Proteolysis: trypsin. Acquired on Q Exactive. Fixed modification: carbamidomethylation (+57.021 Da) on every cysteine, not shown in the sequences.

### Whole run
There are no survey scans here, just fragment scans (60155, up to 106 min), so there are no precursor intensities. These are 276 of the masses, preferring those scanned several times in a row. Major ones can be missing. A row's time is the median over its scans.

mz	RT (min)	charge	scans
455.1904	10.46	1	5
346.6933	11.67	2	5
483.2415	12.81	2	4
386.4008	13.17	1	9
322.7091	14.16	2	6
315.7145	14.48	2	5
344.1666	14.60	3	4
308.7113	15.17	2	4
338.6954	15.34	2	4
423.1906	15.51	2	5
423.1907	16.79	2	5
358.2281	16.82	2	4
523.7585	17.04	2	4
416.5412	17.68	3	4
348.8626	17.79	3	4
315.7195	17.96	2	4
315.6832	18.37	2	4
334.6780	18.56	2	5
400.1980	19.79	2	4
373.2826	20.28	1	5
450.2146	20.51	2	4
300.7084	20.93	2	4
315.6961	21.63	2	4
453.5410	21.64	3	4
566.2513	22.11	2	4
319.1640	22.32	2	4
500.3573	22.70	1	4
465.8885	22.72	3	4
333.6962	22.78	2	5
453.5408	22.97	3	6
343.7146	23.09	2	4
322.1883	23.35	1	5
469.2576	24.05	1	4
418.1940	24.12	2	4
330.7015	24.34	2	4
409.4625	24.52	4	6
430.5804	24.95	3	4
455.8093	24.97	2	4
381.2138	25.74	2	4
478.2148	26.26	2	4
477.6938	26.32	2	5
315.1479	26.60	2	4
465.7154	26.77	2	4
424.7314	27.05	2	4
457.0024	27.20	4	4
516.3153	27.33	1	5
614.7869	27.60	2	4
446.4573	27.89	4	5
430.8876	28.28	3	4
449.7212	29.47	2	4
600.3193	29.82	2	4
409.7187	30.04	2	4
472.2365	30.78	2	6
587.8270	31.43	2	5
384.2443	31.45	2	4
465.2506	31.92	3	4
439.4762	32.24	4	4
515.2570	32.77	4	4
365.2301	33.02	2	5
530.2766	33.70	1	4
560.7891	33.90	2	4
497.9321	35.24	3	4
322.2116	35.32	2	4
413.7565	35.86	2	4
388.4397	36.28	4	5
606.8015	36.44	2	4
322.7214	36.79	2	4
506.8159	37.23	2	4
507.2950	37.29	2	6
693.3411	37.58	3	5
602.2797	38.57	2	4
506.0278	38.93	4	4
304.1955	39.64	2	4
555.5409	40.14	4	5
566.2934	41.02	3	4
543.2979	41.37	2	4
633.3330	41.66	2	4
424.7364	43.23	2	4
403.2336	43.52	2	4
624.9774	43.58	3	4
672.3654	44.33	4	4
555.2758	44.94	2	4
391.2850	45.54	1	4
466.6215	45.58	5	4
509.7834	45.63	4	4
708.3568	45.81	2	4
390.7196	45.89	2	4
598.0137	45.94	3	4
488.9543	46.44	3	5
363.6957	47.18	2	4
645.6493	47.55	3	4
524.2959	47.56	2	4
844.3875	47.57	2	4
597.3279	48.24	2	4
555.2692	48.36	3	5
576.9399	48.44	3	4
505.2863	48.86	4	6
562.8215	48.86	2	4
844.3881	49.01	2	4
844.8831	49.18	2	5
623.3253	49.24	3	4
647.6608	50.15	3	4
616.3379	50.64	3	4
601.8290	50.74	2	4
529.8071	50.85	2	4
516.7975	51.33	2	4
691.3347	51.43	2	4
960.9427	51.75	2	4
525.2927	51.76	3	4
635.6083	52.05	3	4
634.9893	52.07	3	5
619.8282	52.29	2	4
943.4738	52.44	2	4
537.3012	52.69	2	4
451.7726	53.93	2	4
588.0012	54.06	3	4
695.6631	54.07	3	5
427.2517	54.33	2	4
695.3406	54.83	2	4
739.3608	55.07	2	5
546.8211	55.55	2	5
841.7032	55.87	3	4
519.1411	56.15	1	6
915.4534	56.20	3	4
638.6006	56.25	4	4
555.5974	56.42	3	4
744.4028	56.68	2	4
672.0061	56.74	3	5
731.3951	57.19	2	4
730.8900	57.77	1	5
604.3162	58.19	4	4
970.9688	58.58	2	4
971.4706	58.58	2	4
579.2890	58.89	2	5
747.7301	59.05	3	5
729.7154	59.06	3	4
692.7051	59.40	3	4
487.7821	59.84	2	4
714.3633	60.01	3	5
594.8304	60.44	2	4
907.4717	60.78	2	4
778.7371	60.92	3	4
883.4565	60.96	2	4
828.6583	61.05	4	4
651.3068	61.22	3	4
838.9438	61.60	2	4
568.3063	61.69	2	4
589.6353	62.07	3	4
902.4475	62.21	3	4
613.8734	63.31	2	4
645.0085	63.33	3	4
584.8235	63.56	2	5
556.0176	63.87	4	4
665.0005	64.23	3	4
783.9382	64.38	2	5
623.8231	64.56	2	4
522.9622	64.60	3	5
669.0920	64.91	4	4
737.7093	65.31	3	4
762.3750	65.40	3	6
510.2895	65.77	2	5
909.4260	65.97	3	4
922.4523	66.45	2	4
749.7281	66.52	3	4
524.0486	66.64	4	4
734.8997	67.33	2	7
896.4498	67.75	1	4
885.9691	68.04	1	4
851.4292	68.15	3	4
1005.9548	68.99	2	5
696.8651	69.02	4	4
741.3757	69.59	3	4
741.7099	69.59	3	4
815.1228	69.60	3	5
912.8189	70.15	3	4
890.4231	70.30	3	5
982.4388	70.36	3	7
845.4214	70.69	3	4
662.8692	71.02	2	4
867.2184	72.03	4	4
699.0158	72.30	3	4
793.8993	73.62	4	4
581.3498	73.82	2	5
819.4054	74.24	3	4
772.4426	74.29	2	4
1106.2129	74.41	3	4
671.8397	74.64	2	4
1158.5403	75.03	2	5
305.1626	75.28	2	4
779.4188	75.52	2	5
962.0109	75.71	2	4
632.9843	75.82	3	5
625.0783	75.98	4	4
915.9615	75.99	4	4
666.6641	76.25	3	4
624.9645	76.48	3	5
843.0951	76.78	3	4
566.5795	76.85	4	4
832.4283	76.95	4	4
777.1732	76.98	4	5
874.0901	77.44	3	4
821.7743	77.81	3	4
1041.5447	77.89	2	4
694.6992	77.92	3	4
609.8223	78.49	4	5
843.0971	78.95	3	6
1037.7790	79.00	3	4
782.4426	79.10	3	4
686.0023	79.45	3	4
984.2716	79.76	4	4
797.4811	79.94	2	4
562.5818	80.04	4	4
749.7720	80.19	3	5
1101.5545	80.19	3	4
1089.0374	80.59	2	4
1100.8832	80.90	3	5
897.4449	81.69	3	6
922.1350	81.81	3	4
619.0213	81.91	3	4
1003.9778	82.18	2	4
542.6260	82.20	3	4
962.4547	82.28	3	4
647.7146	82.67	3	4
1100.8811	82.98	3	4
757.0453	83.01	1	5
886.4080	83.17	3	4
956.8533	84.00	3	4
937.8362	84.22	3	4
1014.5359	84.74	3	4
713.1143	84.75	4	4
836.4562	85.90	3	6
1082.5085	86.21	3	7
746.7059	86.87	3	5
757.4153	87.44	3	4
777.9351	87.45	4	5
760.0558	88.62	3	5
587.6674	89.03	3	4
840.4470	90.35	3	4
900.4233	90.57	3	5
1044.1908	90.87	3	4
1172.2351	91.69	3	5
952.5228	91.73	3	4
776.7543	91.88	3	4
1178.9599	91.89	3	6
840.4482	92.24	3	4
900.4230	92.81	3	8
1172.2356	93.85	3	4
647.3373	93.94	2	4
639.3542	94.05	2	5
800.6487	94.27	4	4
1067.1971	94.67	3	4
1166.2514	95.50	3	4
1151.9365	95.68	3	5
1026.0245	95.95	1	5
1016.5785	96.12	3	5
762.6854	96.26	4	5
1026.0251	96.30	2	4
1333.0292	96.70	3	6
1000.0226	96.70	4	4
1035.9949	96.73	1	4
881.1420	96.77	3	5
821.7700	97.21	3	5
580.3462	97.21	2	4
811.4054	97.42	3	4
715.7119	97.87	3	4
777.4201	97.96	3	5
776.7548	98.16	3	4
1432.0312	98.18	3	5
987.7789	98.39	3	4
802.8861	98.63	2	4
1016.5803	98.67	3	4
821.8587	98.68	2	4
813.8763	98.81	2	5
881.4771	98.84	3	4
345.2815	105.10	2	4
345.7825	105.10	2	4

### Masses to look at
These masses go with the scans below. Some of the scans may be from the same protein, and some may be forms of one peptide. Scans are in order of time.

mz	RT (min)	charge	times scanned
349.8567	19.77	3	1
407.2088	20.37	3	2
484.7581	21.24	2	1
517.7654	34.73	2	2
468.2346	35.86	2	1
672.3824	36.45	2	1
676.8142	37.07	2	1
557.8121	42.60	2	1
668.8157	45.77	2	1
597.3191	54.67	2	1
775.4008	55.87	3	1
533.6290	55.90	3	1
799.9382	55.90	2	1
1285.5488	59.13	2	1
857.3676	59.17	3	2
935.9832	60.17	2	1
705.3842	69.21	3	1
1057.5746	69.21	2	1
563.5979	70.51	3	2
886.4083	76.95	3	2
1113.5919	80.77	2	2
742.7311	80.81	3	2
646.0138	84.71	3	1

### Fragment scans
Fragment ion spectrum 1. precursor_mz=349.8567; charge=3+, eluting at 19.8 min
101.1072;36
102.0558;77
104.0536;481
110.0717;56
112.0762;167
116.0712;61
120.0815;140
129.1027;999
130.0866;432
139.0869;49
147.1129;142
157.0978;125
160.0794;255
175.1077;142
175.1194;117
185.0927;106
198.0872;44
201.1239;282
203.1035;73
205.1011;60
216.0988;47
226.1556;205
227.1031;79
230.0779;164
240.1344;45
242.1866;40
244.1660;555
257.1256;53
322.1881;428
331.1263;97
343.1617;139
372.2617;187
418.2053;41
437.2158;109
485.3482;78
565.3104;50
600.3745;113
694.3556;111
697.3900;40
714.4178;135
Proposed sequence: MTTNDIKPK
Chance of being right: 99%
Peak assignments:
101.1072 imm. K
104.0536 imm. M
129.1027 y1-H2O+
130.0866 y1-NH3+
147.1129 y1+
205.1011 a2+
226.1556 y2-H2O+
244.1660 y2+
331.1263 internal TND
343.1617 internal NDI
372.2617 y3+
485.3482 y4+
600.3745 y5+
697.3900 y6-NH3+
714.4178 y6+

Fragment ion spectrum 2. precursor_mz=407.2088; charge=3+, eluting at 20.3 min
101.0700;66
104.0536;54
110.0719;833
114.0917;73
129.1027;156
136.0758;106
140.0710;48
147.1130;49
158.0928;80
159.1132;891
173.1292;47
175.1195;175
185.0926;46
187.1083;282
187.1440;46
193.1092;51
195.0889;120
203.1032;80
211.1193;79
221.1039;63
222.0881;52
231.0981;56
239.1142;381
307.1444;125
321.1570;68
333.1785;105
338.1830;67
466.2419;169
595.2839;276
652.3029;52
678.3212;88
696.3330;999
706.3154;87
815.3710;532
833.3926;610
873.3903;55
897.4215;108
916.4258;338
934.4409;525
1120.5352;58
Proposed sequence: VSVTHTEQYR
Chance of being right: 99%
Peak assignments:
101.0700 imm. Q
110.0719 imm. H
136.0758 imm. Y
158.0928 y1-NH3+
159.1132 a2+
175.1195 y1+
187.1083 b2+
203.1032 internal TE-CO
211.1193 internal TH-CO
221.1039 internal TH-H2O
231.0981 internal TE
239.1142 internal TH
321.1570 y2-NH3+
338.1830 y2+
466.2419 y3+
595.2839 y4+
678.3212 y5-H2O+
696.3330 y5+
833.3926 y6+
916.4258 y7-H2O+
934.4409 y7+
1120.5352 y9+

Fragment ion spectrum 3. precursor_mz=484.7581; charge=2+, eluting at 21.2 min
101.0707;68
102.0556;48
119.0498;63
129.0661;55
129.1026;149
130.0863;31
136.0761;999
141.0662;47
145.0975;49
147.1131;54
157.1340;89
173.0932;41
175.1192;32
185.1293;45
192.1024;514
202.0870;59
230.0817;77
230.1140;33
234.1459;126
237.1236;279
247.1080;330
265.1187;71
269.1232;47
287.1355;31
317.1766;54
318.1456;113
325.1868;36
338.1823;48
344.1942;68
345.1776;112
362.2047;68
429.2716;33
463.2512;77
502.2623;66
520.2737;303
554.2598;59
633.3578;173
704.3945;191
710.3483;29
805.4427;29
Proposed sequence: YTAIGTQSK
Chance of being right: 99%
Peak assignments:
101.0707 imm. Q
129.1026 y1-H2O+
130.0863 y1-NH3+
136.0761 imm. Y
145.0975 internal TA-CO
147.1131 y1+
157.1340 internal AI-CO
173.0932 internal TA
185.1293 internal AI
230.1140 internal TQ
234.1459 y2+
237.1236 a2+
247.1080 b2-H2O+
265.1187 b2+
269.1232 internal GTQ-H2O
287.1355 internal GTQ
318.1456 b3-H2O+
344.1942 y3-H2O+
345.1776 y3-NH3+
362.2047 y3+
463.2512 y4+
502.2623 y5-H2O+
520.2737 y5+
633.3578 y6+
704.3945 y7+
805.4427 y8+

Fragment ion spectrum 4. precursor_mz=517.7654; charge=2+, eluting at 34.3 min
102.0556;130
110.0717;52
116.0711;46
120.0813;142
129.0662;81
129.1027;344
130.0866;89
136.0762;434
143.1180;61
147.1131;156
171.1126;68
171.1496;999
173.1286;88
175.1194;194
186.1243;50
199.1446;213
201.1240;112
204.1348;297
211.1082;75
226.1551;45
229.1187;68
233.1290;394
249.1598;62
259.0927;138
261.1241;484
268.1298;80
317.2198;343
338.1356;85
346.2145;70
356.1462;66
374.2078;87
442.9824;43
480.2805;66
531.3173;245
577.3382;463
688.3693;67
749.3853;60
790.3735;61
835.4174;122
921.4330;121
Proposed sequence: IGDSMPSSLK
Chance of being right: 90%
Peak assignments:
129.1027 y1-H2O+
130.0866 y1-NH3+
143.1180 a2+
147.1131 y1+
171.1126 b2+
268.1298 b3-H2O+
531.3173 y5+
749.3853 y7+
921.4330 y9+

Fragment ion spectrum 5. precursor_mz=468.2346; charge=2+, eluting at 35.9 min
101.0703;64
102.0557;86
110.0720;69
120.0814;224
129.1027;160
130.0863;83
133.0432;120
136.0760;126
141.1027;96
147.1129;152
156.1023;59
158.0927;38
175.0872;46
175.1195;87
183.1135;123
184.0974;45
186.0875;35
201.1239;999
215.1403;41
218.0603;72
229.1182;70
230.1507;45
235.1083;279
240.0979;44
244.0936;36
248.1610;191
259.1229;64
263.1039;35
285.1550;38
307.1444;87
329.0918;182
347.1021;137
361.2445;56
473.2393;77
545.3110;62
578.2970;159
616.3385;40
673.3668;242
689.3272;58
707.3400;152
Proposed sequence: DFGAIQER
Chance of being right: 85%
Not ruled out: DLEGCLTK 10%
Different peptides fit this precursor.
Peak assignments (top candidate):
101.0703 imm. Q
102.0557 imm. E
120.0814 imm. F
158.0927 y1-NH3+
175.1195 y1+
235.1083 a2+
263.1039 b2+
545.3110 y4+
616.3385 y5+
673.3668 y6+

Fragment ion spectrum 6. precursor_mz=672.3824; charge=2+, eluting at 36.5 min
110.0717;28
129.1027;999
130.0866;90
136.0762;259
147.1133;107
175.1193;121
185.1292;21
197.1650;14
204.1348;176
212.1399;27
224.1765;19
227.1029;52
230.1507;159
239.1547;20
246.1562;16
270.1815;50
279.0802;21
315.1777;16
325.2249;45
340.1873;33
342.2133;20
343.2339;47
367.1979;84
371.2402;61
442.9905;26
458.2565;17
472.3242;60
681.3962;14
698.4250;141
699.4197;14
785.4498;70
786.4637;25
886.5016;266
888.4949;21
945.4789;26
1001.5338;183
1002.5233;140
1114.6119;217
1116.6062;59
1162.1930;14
Proposed sequence: TKLDTSPEILAR
Chance of being right: 99%
Peak assignments:
175.1193 y1+
212.1399 b2-H2O+
230.1507 b2+
246.1562 y2+
325.2249 b3-H2O+
340.1873 internal PEI
342.2133 y3-NH3+
343.2339 b3+
458.2565 b4+
472.3242 y4+
681.3962 y6-NH3+
698.4250 y6+
785.4498 y7+
886.5016 y8+
1001.5338 y9+
1114.6119 y10+

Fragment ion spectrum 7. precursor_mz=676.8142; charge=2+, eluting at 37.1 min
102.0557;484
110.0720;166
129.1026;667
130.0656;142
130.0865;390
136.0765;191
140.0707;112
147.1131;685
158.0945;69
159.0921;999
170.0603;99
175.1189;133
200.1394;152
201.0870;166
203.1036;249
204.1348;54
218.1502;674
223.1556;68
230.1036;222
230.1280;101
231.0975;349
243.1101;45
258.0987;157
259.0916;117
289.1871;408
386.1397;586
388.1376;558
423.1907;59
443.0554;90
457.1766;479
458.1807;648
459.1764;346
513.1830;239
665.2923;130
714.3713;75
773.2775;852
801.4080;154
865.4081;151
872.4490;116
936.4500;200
Proposed sequence: TEWASLNQM[Oxidation]EK
Chance of being right: 99%
Peak assignments:
102.0557 imm. E
129.1026 y1-H2O+
130.0865 y1-NH3+
147.1131 y1+
159.0921 imm. W
203.1036 a2+
231.0975 b2+
423.1907 y3+
665.2923 y5+
801.4080 y7-CH4SO+
865.4081 y7+
872.4490 y8-CH4SO+
936.4500 y8+

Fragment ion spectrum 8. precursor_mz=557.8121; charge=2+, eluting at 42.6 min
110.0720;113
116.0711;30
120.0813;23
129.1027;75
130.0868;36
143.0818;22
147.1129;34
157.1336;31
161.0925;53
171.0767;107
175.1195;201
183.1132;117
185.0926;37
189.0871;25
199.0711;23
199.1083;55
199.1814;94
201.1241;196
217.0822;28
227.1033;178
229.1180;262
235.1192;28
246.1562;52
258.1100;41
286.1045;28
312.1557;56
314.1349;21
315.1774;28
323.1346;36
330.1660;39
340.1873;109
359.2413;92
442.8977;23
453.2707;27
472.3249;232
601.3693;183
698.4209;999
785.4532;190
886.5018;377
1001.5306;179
Compared with scan 6, this peptide measures about 229.14 Da lighter. The peaks in common include that scan's y1+, y2+, y4+, y6+, y7+, y8+ and y9+. Shifted by that mass: scan 6's b4+ to 229.1180 (b2+ here).
Proposed sequence: LDTSPEILAR
Chance of being right: 99%
Peak assignments:
161.0925 internal TS-CO
171.0767 internal TS-H2O
175.1195 y1+
185.0926 internal SP
189.0871 internal TS
199.0711 internal DT-H2O
199.1083 internal PE-CO
201.1241 a2+
217.0822 internal DT
227.1033 internal PE
229.1180 b2+
246.1562 y2+
312.1557 b3-H2O+
314.1349 internal SPE
330.1660 b3+
340.1873 internal PEI
359.2413 y3+
453.2707 internal PEIL
472.3249 y4+
601.3693 y5+
698.4209 y6+
785.4532 y7+
886.5018 y8+
1001.5306 y9+

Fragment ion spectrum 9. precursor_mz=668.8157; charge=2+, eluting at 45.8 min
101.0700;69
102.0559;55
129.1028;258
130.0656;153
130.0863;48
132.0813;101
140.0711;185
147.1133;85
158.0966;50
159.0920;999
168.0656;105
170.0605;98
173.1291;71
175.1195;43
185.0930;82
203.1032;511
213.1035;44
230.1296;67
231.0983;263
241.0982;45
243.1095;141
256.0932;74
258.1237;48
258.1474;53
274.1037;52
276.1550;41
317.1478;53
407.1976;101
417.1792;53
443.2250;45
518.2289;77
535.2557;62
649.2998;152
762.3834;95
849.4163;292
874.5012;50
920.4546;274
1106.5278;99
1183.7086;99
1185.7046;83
Relative to scan 7, the neutral mass is about 16.00 Da lighter. Shared peaks include that scan's b2+ and y1+. Shifted by that mass: scan 7's y3+ to 407.1976, y5+ to 649.2998, y7+ to 849.4163, y8+ to 920.4546.
Proposed sequence: TEWASLNQMEK
Chance of being right: 99%
Peak assignments:
101.0700 imm. Q
102.0559 imm. E
129.1028 y1-H2O+
130.0863 y1-NH3+
147.1133 y1+
159.0920 imm. W
203.1032 a2+
230.1296 internal WA-CO
231.0983 b2+
243.1095 internal NQ
258.1237 internal WA
258.1474 y2-H2O+
276.1550 y2+
407.1976 y3+
417.1792 b3+
443.2250 internal SLNQ
518.2289 y4-NH3+
535.2557 y4+
649.2998 y5+
762.3834 y6+
849.4163 y7+
920.4546 y8+
1106.5278 y9+

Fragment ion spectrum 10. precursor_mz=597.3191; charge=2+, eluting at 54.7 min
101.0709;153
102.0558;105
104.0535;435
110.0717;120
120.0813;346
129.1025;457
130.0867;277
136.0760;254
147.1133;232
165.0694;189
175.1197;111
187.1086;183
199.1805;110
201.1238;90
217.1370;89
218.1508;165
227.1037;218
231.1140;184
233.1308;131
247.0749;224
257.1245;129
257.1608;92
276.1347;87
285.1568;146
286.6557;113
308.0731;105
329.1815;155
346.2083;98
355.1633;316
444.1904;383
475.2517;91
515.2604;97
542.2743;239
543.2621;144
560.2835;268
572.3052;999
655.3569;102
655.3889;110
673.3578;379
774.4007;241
Proposed sequence: M[Oxidation]CLSIIELAK
Chance of being right: 90%
Peak assignments:
102.0558 imm. E
104.0535 imm. M
129.1025 y1-H2O+
130.0867 y1-NH3+
147.1133 y1+
201.1238 y2-NH3+
218.1508 y2+
308.0731 b2+
444.1904 b4-CH4SO+
Looks chimeric with: QFAGGVIMDVTTPEQAK (3+, m/z 597.97): b2+ 276.1347, y3+ 346.2083, y4+ 475.2517, b6+ 560.2835, y5+ 572.3052, y7+ 774.4007

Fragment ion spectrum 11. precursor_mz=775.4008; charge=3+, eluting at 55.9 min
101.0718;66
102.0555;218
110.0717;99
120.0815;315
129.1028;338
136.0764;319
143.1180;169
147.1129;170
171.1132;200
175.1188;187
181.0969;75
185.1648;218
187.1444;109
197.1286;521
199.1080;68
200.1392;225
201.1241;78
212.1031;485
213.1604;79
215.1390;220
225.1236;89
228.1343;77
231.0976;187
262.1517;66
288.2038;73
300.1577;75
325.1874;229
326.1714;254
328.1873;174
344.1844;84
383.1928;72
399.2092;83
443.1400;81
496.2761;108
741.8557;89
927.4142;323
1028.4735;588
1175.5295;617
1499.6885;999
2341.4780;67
Proposed sequence: LTELGIPTPNLFTGGHNYHSR
Chance of being right: 90%
Peak assignments:
102.0555 imm. E
110.0717 imm. H
120.0815 imm. F
136.0764 imm. Y
143.1180 internal LG-CO
171.1132 internal LG
175.1188 y1+
181.0969 internal PT-H2O
187.1444 a2+
197.1286 b2-H2O+
199.1080 internal PT
200.1392 internal NL-CO
212.1031 internal PN
215.1390 b2+
228.1343 internal NL
231.0976 internal TE
262.1517 y2+
300.1577 internal ELG
325.1874 internal PNL
326.1714 b3-H2O+
344.1844 b3+
399.2092 y3+
496.2761 b5-H2O+
741.8557 y13-NH3++
927.4142 y8+
1028.4735 y9+
1175.5295 y10+
1499.6885 y13+

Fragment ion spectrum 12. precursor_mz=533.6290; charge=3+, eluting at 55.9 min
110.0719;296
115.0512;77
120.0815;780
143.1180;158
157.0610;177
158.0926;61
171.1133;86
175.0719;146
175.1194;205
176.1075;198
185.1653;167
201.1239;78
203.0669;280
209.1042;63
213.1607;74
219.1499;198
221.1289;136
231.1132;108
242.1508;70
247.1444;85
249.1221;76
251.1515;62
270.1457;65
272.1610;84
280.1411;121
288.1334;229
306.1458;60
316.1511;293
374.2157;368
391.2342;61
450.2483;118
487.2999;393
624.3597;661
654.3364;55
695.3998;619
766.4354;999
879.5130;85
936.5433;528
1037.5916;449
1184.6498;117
Proposed sequence: SDIVFTGIAAHLGAAR
Chance of being right: 99%
Peak assignments:
110.0719 imm. H
120.0815 imm. F
143.1180 internal GI-CO
158.0926 y1-NH3+
171.1133 internal GI
175.0719 a2+
175.1194 y1+
185.1653 internal IV-CO
203.0669 b2+
209.1042 internal AH
213.1607 internal IV
219.1499 internal VF-CO
221.1289 internal FT-CO
231.1132 internal FT-H2O
242.1508 internal GIA
247.1444 internal VF
249.1221 internal FT
251.1515 internal HL
272.1610 internal TGI
280.1411 internal AAH
288.1334 internal FTG-H2O
306.1458 internal FTG
316.1511 b3+
374.2157 y4+
487.2999 y5+
624.3597 y6+
695.3998 y7+
766.4354 y8+
879.5130 y9+
936.5433 y10+
1037.5916 y11+
1184.6498 y12+

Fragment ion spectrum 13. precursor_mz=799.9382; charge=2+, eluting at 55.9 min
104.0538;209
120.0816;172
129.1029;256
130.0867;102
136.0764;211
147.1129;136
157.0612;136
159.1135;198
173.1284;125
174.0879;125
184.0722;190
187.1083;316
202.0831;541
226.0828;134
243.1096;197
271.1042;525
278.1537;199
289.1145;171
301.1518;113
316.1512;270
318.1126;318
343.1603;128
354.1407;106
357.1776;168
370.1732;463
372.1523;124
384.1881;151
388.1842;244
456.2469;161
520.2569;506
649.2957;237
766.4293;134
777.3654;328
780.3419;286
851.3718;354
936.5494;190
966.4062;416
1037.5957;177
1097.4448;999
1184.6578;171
Same neutral mass as scan 12, at another charge and at about the same time. Recurring here: that scan's b3+, y8+, y10+, y11+ and y12+.
Proposed sequence: SDIVFTGIAAHLGAAR
Chance of being right: 90%
Peak assignments:
120.0816 imm. F
316.1512 b3+
766.4293 y8+
936.5494 y10+
1037.5957 y11+
1184.6578 y12+
Looks chimeric with: VSNSIMDAMENQMK (2+, m/z 799.36): y1+ 147.1129, b2+ 187.1083, y2+ 278.1537, b3+ 301.1518, b4+ 388.1842, y4+ 520.2569, y5+ 649.2957, y6+ 780.3419, y8+ 966.4062, y9+ 1097.4448

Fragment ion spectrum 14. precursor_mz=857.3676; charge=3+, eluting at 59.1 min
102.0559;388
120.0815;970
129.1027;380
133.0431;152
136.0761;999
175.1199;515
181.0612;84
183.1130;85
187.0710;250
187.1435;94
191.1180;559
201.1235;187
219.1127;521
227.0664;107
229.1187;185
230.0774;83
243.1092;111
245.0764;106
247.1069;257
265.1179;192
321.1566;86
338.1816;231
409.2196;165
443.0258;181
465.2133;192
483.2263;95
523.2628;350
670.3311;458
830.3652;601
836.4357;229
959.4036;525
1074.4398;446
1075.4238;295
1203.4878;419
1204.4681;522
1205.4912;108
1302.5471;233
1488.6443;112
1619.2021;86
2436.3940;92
Proposed sequence: AFYTIDGGQEGEVEDECFNAYR
Chance of being right: 99%
Peak assignments:
102.0559 imm. E
120.0815 imm. F
133.0431 imm. C(cam)
136.0761 imm. Y
175.1199 y1+
187.0710 internal EG
191.1180 a2+
201.1235 internal ID-CO
219.1127 b2+
227.0664 internal ED-H2O
229.1187 internal ID
230.0774 internal DGG
243.1092 internal GGQ
245.0764 internal ED
247.1069 internal YT-H2O
265.1179 internal YT
321.1566 y2-NH3+
338.1816 y2+
409.2196 y3+
465.2133 b4-H2O+
483.2263 b4+
523.2628 y4+
670.3311 y5+
830.3652 y6+
959.4036 y7+
1074.4398 y8+
1203.4878 y9+
1302.5471 y10+

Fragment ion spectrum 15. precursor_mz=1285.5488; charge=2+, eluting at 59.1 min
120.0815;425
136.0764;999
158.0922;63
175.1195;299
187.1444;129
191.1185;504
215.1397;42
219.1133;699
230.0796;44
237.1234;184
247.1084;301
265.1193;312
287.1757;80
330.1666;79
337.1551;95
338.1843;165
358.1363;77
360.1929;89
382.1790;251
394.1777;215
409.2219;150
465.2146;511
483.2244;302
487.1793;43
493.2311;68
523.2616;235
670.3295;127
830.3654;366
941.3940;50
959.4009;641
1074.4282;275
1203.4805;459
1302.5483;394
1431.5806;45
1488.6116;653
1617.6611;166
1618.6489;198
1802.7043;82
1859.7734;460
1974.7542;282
The same neutral mass as scan 14, in a different charge state and at about the same time. Shared peaks include that scan's y3+, y4+, y5+, y6+, y7+, y8+, y9+ and y10+.
Proposed sequence: AFYTIDGGQEGEVEDECFNAYR
Chance of being right: 99%
Peak assignments:
120.0815 imm. F
136.0764 imm. Y
158.0922 y1-NH3+
175.1195 y1+
187.1444 internal TI-CO
191.1185 a2+
215.1397 internal TI
219.1133 b2+
230.0796 internal DGG
237.1234 internal YT-CO
247.1084 internal YT-H2O
265.1193 internal YT
330.1666 internal TID
338.1843 y2+
358.1363 internal DGGQ
382.1790 b3+
409.2219 y3+
465.2146 b4-H2O+
483.2244 b4+
493.2311 internal YTID
523.2616 y4+
670.3295 y5+
830.3654 y6+
941.3940 y7-H2O+
959.4009 y7+
1074.4282 y8+
1203.4805 y9+
1302.5483 y10+
1431.5806 y11+
1488.6116 y12+
1617.6611 y13+
1802.7043 y15+
1859.7734 y16+
1974.7542 y17+

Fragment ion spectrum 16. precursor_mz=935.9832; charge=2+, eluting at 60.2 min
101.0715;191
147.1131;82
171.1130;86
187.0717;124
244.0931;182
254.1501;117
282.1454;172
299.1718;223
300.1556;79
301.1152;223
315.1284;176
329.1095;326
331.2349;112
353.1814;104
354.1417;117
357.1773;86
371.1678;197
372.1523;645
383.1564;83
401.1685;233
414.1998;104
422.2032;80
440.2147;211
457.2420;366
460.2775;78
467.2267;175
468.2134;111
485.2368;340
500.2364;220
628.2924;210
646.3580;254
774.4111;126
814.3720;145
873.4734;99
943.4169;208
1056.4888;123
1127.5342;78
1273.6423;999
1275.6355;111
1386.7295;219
Proposed sequence: ADQGIIPSSEVQWELAK
Chance of being right: 99%
Peak assignments:
101.0715 imm. Q
147.1131 y1+
171.1130 internal GI
187.0717 b2+
244.0931 internal DQ
299.1718 internal QGI
301.1152 internal DQG
315.1284 b3+
331.2349 y3+
354.1417 b4-H2O+
357.1773 internal EVQ
372.1523 b4+
401.1685 internal PSSE
414.1998 internal DQGI
457.2420 a5+
460.2775 y4+
467.2267 b5-H2O+
468.2134 b5-NH3+
485.2368 b5+
500.2364 internal PSSEV
628.2924 internal PSSEVQ
646.3580 y5+
774.4111 y6+
1273.6423 y11+
1386.7295 y12+

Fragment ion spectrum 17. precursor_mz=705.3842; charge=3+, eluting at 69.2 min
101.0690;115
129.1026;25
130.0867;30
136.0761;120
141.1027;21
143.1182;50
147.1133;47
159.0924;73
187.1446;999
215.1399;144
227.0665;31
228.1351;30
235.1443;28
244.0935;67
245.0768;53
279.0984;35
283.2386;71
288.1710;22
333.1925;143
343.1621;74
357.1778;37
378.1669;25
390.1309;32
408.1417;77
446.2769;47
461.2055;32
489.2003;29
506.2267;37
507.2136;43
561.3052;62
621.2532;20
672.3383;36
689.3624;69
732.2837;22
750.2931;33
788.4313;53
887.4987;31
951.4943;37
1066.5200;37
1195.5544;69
Proposed sequence: IVASPTAGSCGILPAALGSMIK
Chance of being right: 60%
Not ruled out: something unlisted 40%
Peak assignments:
129.1026 y1-H2O+
130.0867 y1-NH3+
147.1133 y1+
887.4987 y9+
951.4943 y20++
Looks chimeric with: TIEDYVQDIWK (2+, m/z 705.35): b2+ 215.1399, y2+ 333.1925, y3+ 446.2769, y4+ 561.3052, y5+ 689.3624, y6+ 788.4313, y8+ 1066.5200

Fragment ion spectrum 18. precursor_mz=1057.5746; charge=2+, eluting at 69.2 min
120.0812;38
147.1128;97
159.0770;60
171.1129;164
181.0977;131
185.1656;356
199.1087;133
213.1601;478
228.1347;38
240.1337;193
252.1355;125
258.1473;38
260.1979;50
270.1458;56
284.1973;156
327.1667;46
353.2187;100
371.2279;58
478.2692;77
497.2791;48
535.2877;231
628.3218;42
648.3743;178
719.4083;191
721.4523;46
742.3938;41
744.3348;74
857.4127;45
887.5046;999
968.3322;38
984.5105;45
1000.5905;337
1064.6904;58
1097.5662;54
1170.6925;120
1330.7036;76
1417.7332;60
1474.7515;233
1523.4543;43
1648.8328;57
Proposed sequence: IVASPTAGSCGILPAALGSMIK
Chance of being right: 99%
Peak assignments:
147.1128 y1+
159.0770 internal AS
171.1129 internal VA
181.0977 internal PT-H2O
185.1656 a2+
199.1087 internal PT
213.1601 b2+
240.1337 internal PAA
252.1355 internal PTA-H2O
260.1979 y2+
270.1458 internal PTA
284.1973 b3+
327.1667 internal PTAG
353.2187 b4-H2O+
371.2279 b4+
478.2692 y4+
535.2877 y5+
648.3743 y6+
719.4083 y7+
887.5046 y9+
1000.5905 y10+
1170.6925 y12+
1330.7036 y13+
1417.7332 y14+
1474.7515 y15+

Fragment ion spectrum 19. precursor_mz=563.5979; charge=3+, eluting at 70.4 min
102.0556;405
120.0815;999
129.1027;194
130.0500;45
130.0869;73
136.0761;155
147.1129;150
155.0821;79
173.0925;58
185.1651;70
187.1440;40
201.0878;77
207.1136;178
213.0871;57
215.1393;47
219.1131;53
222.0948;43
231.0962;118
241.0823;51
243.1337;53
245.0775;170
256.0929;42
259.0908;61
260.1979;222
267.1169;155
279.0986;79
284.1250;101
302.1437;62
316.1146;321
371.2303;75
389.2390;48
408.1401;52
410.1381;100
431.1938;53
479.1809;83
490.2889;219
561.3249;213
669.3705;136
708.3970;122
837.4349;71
Proposed sequence: TLEFDHPFTGEHMK
Chance of being right: 40%
Not ruled out: something unlisted 60%
Peak assignments:
102.0556 imm. E
120.0815 imm. F
129.1027 y1-H2O+
130.0869 y1-NH3+
147.1129 y1+
187.1440 a2+
215.1393 b2+

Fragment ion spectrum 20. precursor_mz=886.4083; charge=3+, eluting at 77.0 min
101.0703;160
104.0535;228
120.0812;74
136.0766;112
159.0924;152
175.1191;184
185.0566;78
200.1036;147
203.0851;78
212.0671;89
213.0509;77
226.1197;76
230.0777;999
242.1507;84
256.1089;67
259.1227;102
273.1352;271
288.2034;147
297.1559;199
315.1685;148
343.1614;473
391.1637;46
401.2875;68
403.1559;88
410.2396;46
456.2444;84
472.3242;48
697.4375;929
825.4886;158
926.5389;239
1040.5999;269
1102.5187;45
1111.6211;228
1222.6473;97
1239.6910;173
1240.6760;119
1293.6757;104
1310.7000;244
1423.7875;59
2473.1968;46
Proposed sequence: no peptide assigned

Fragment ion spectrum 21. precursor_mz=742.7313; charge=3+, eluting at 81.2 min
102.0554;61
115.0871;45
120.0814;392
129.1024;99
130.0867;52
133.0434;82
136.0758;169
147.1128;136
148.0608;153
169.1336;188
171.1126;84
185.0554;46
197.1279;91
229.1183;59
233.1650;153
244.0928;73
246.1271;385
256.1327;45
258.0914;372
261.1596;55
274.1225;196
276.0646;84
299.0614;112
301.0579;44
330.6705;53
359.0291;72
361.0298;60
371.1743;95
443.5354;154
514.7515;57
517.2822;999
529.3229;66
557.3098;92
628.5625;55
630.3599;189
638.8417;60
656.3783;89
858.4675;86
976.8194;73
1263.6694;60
Proposed sequence: CILGLVCDPVAGLVEIPCIK
Chance of being right: 90%
Peak assignments:
102.0554 imm. E
129.1024 y1-H2O+
130.0867 y1-NH3+
133.0434 a1+
147.1128 y1+
169.1336 internal PV-CO
171.1126 internal LG
197.1279 internal PV
229.1183 internal VE
246.1271 a2+
258.0914 internal PC
274.1225 b2+
276.0646 internal CD
371.1743 internal IPC
517.2822 y4+
557.3098 b5+
630.3599 y5+
656.3783 b6+
858.4675 y7+

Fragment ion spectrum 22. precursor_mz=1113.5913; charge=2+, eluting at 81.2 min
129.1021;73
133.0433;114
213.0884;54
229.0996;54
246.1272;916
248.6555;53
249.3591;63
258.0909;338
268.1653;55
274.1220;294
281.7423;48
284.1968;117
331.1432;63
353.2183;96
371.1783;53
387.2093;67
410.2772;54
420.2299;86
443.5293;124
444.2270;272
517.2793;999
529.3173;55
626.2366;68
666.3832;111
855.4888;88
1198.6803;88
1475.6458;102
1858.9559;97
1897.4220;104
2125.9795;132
Proposed sequence: CILGLVCDPVAGLVEIPCIK
Chance of being right: 90%
Peak assignments:
129.1021 y1-H2O+
133.0433 a1+
213.0884 internal DP
246.1272 a2+
258.0909 internal PC
268.1653 internal PVA
274.1220 b2+
284.1968 internal ILG
387.2093 b3+
420.2299 y3+
444.2270 b4+
517.2793 y4+
1198.6803 y11+

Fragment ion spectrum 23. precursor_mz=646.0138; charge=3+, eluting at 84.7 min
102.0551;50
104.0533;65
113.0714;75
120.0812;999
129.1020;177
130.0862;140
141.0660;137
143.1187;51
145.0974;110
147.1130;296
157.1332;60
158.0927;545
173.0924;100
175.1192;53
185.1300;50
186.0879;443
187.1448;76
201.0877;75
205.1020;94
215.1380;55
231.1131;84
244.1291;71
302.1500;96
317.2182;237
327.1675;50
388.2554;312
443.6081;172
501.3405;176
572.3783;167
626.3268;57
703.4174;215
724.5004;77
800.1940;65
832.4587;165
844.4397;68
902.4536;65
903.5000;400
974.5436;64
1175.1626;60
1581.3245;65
Proposed sequence: NASGVTLAFTAAEMALAGIK
Chance of being right: 99%
Peak assignments:
102.0551 imm. E
104.0533 imm. M
120.0812 imm. F
129.1020 y1-H2O+
130.0862 y1-NH3+
145.0974 internal TA-CO
147.1130 y1+
157.1332 internal LA-CO
158.0927 a2+
173.0924 internal TA
185.1300 internal LA
186.0879 b2+
187.1448 internal TL-CO
201.0877 internal AE
215.1380 internal TL
244.1291 internal SGV
317.2182 y3+
388.2554 y4+
501.3405 y5+
572.3783 y6+
703.4174 y7+
832.4587 y8+
903.5000 y9+
974.5436 y10+

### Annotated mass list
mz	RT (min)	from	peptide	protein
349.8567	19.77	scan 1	MTTNDIKPK	pepT
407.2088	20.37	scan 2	VSVTHTEQYR	pepT
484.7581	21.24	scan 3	YTAIGTQSK	pepT
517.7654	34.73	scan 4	IGDSMPSSLK	sdaAA
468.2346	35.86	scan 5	DFGAIQER	pepT
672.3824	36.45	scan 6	TKLDTSPEILAR	pepT
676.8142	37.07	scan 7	TEWASLNQM[Oxidation]EK	pepT
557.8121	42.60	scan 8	LDTSPEILAR	pepT
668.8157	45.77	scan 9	TEWASLNQMEK	pepT
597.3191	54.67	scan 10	M[Oxidation]CLSIIELAK	pepT
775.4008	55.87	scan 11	LTELGIPTPNLFTGGHNYHSR	pepT
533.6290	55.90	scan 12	SDIVFTGIAAHLGAAR	pepT
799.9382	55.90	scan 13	SDIVFTGIAAHLGAAR	pepT
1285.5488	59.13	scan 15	AFYTIDGGQEGEVEDECFNAYR	pepT
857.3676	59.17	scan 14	AFYTIDGGQEGEVEDECFNAYR	pepT
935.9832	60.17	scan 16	ADQGIIPSSEVQWELAK	pepT
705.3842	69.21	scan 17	IVASPTAGSCGILPAALGSMIK (uncertain)	sdaAA, if the peptide is right
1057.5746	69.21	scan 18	IVASPTAGSCGILPAALGSMIK	sdaAA
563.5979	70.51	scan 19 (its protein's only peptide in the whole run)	TLEFDHPFTGEHMK (only a guess)	23S rRNA pseudouridine1911/1915/1917 synthase (A0A1I3JQX4), if the peptide is right (rests on one peptide)
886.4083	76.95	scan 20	not assigned	-
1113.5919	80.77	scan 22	CILGLVCDPVAGLVEIPCIK	sdaAA
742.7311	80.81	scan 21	CILGLVCDPVAGLVEIPCIK	sdaAA
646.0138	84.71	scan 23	NASGVTLAFTAAEMALAGIK	sdaAA

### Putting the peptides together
- Scans 1, 2, 3, 5, 6, 7, 8, 9, 10, 11, 12, 13, 14, 15 and 16: 12 peptides of Peptidase T (pepT, A0A0B7GVF1, Treponema phagedenis). These scans cover residues 1-9, 17-25, 29-45, 200-237, 290-297, 317-326, 330-341 and 367-408 of its 413 residues.
- Scans 4, 18, 21, 22 and 23: 4 peptides of L-serine dehydratase (sdaAA, A0A0B7GSP1, Treponema phagedenis). These scans cover residues 112-133, 205-224, 226-245 and 260-269 of its 308 residues. Scan 17 may belong here too.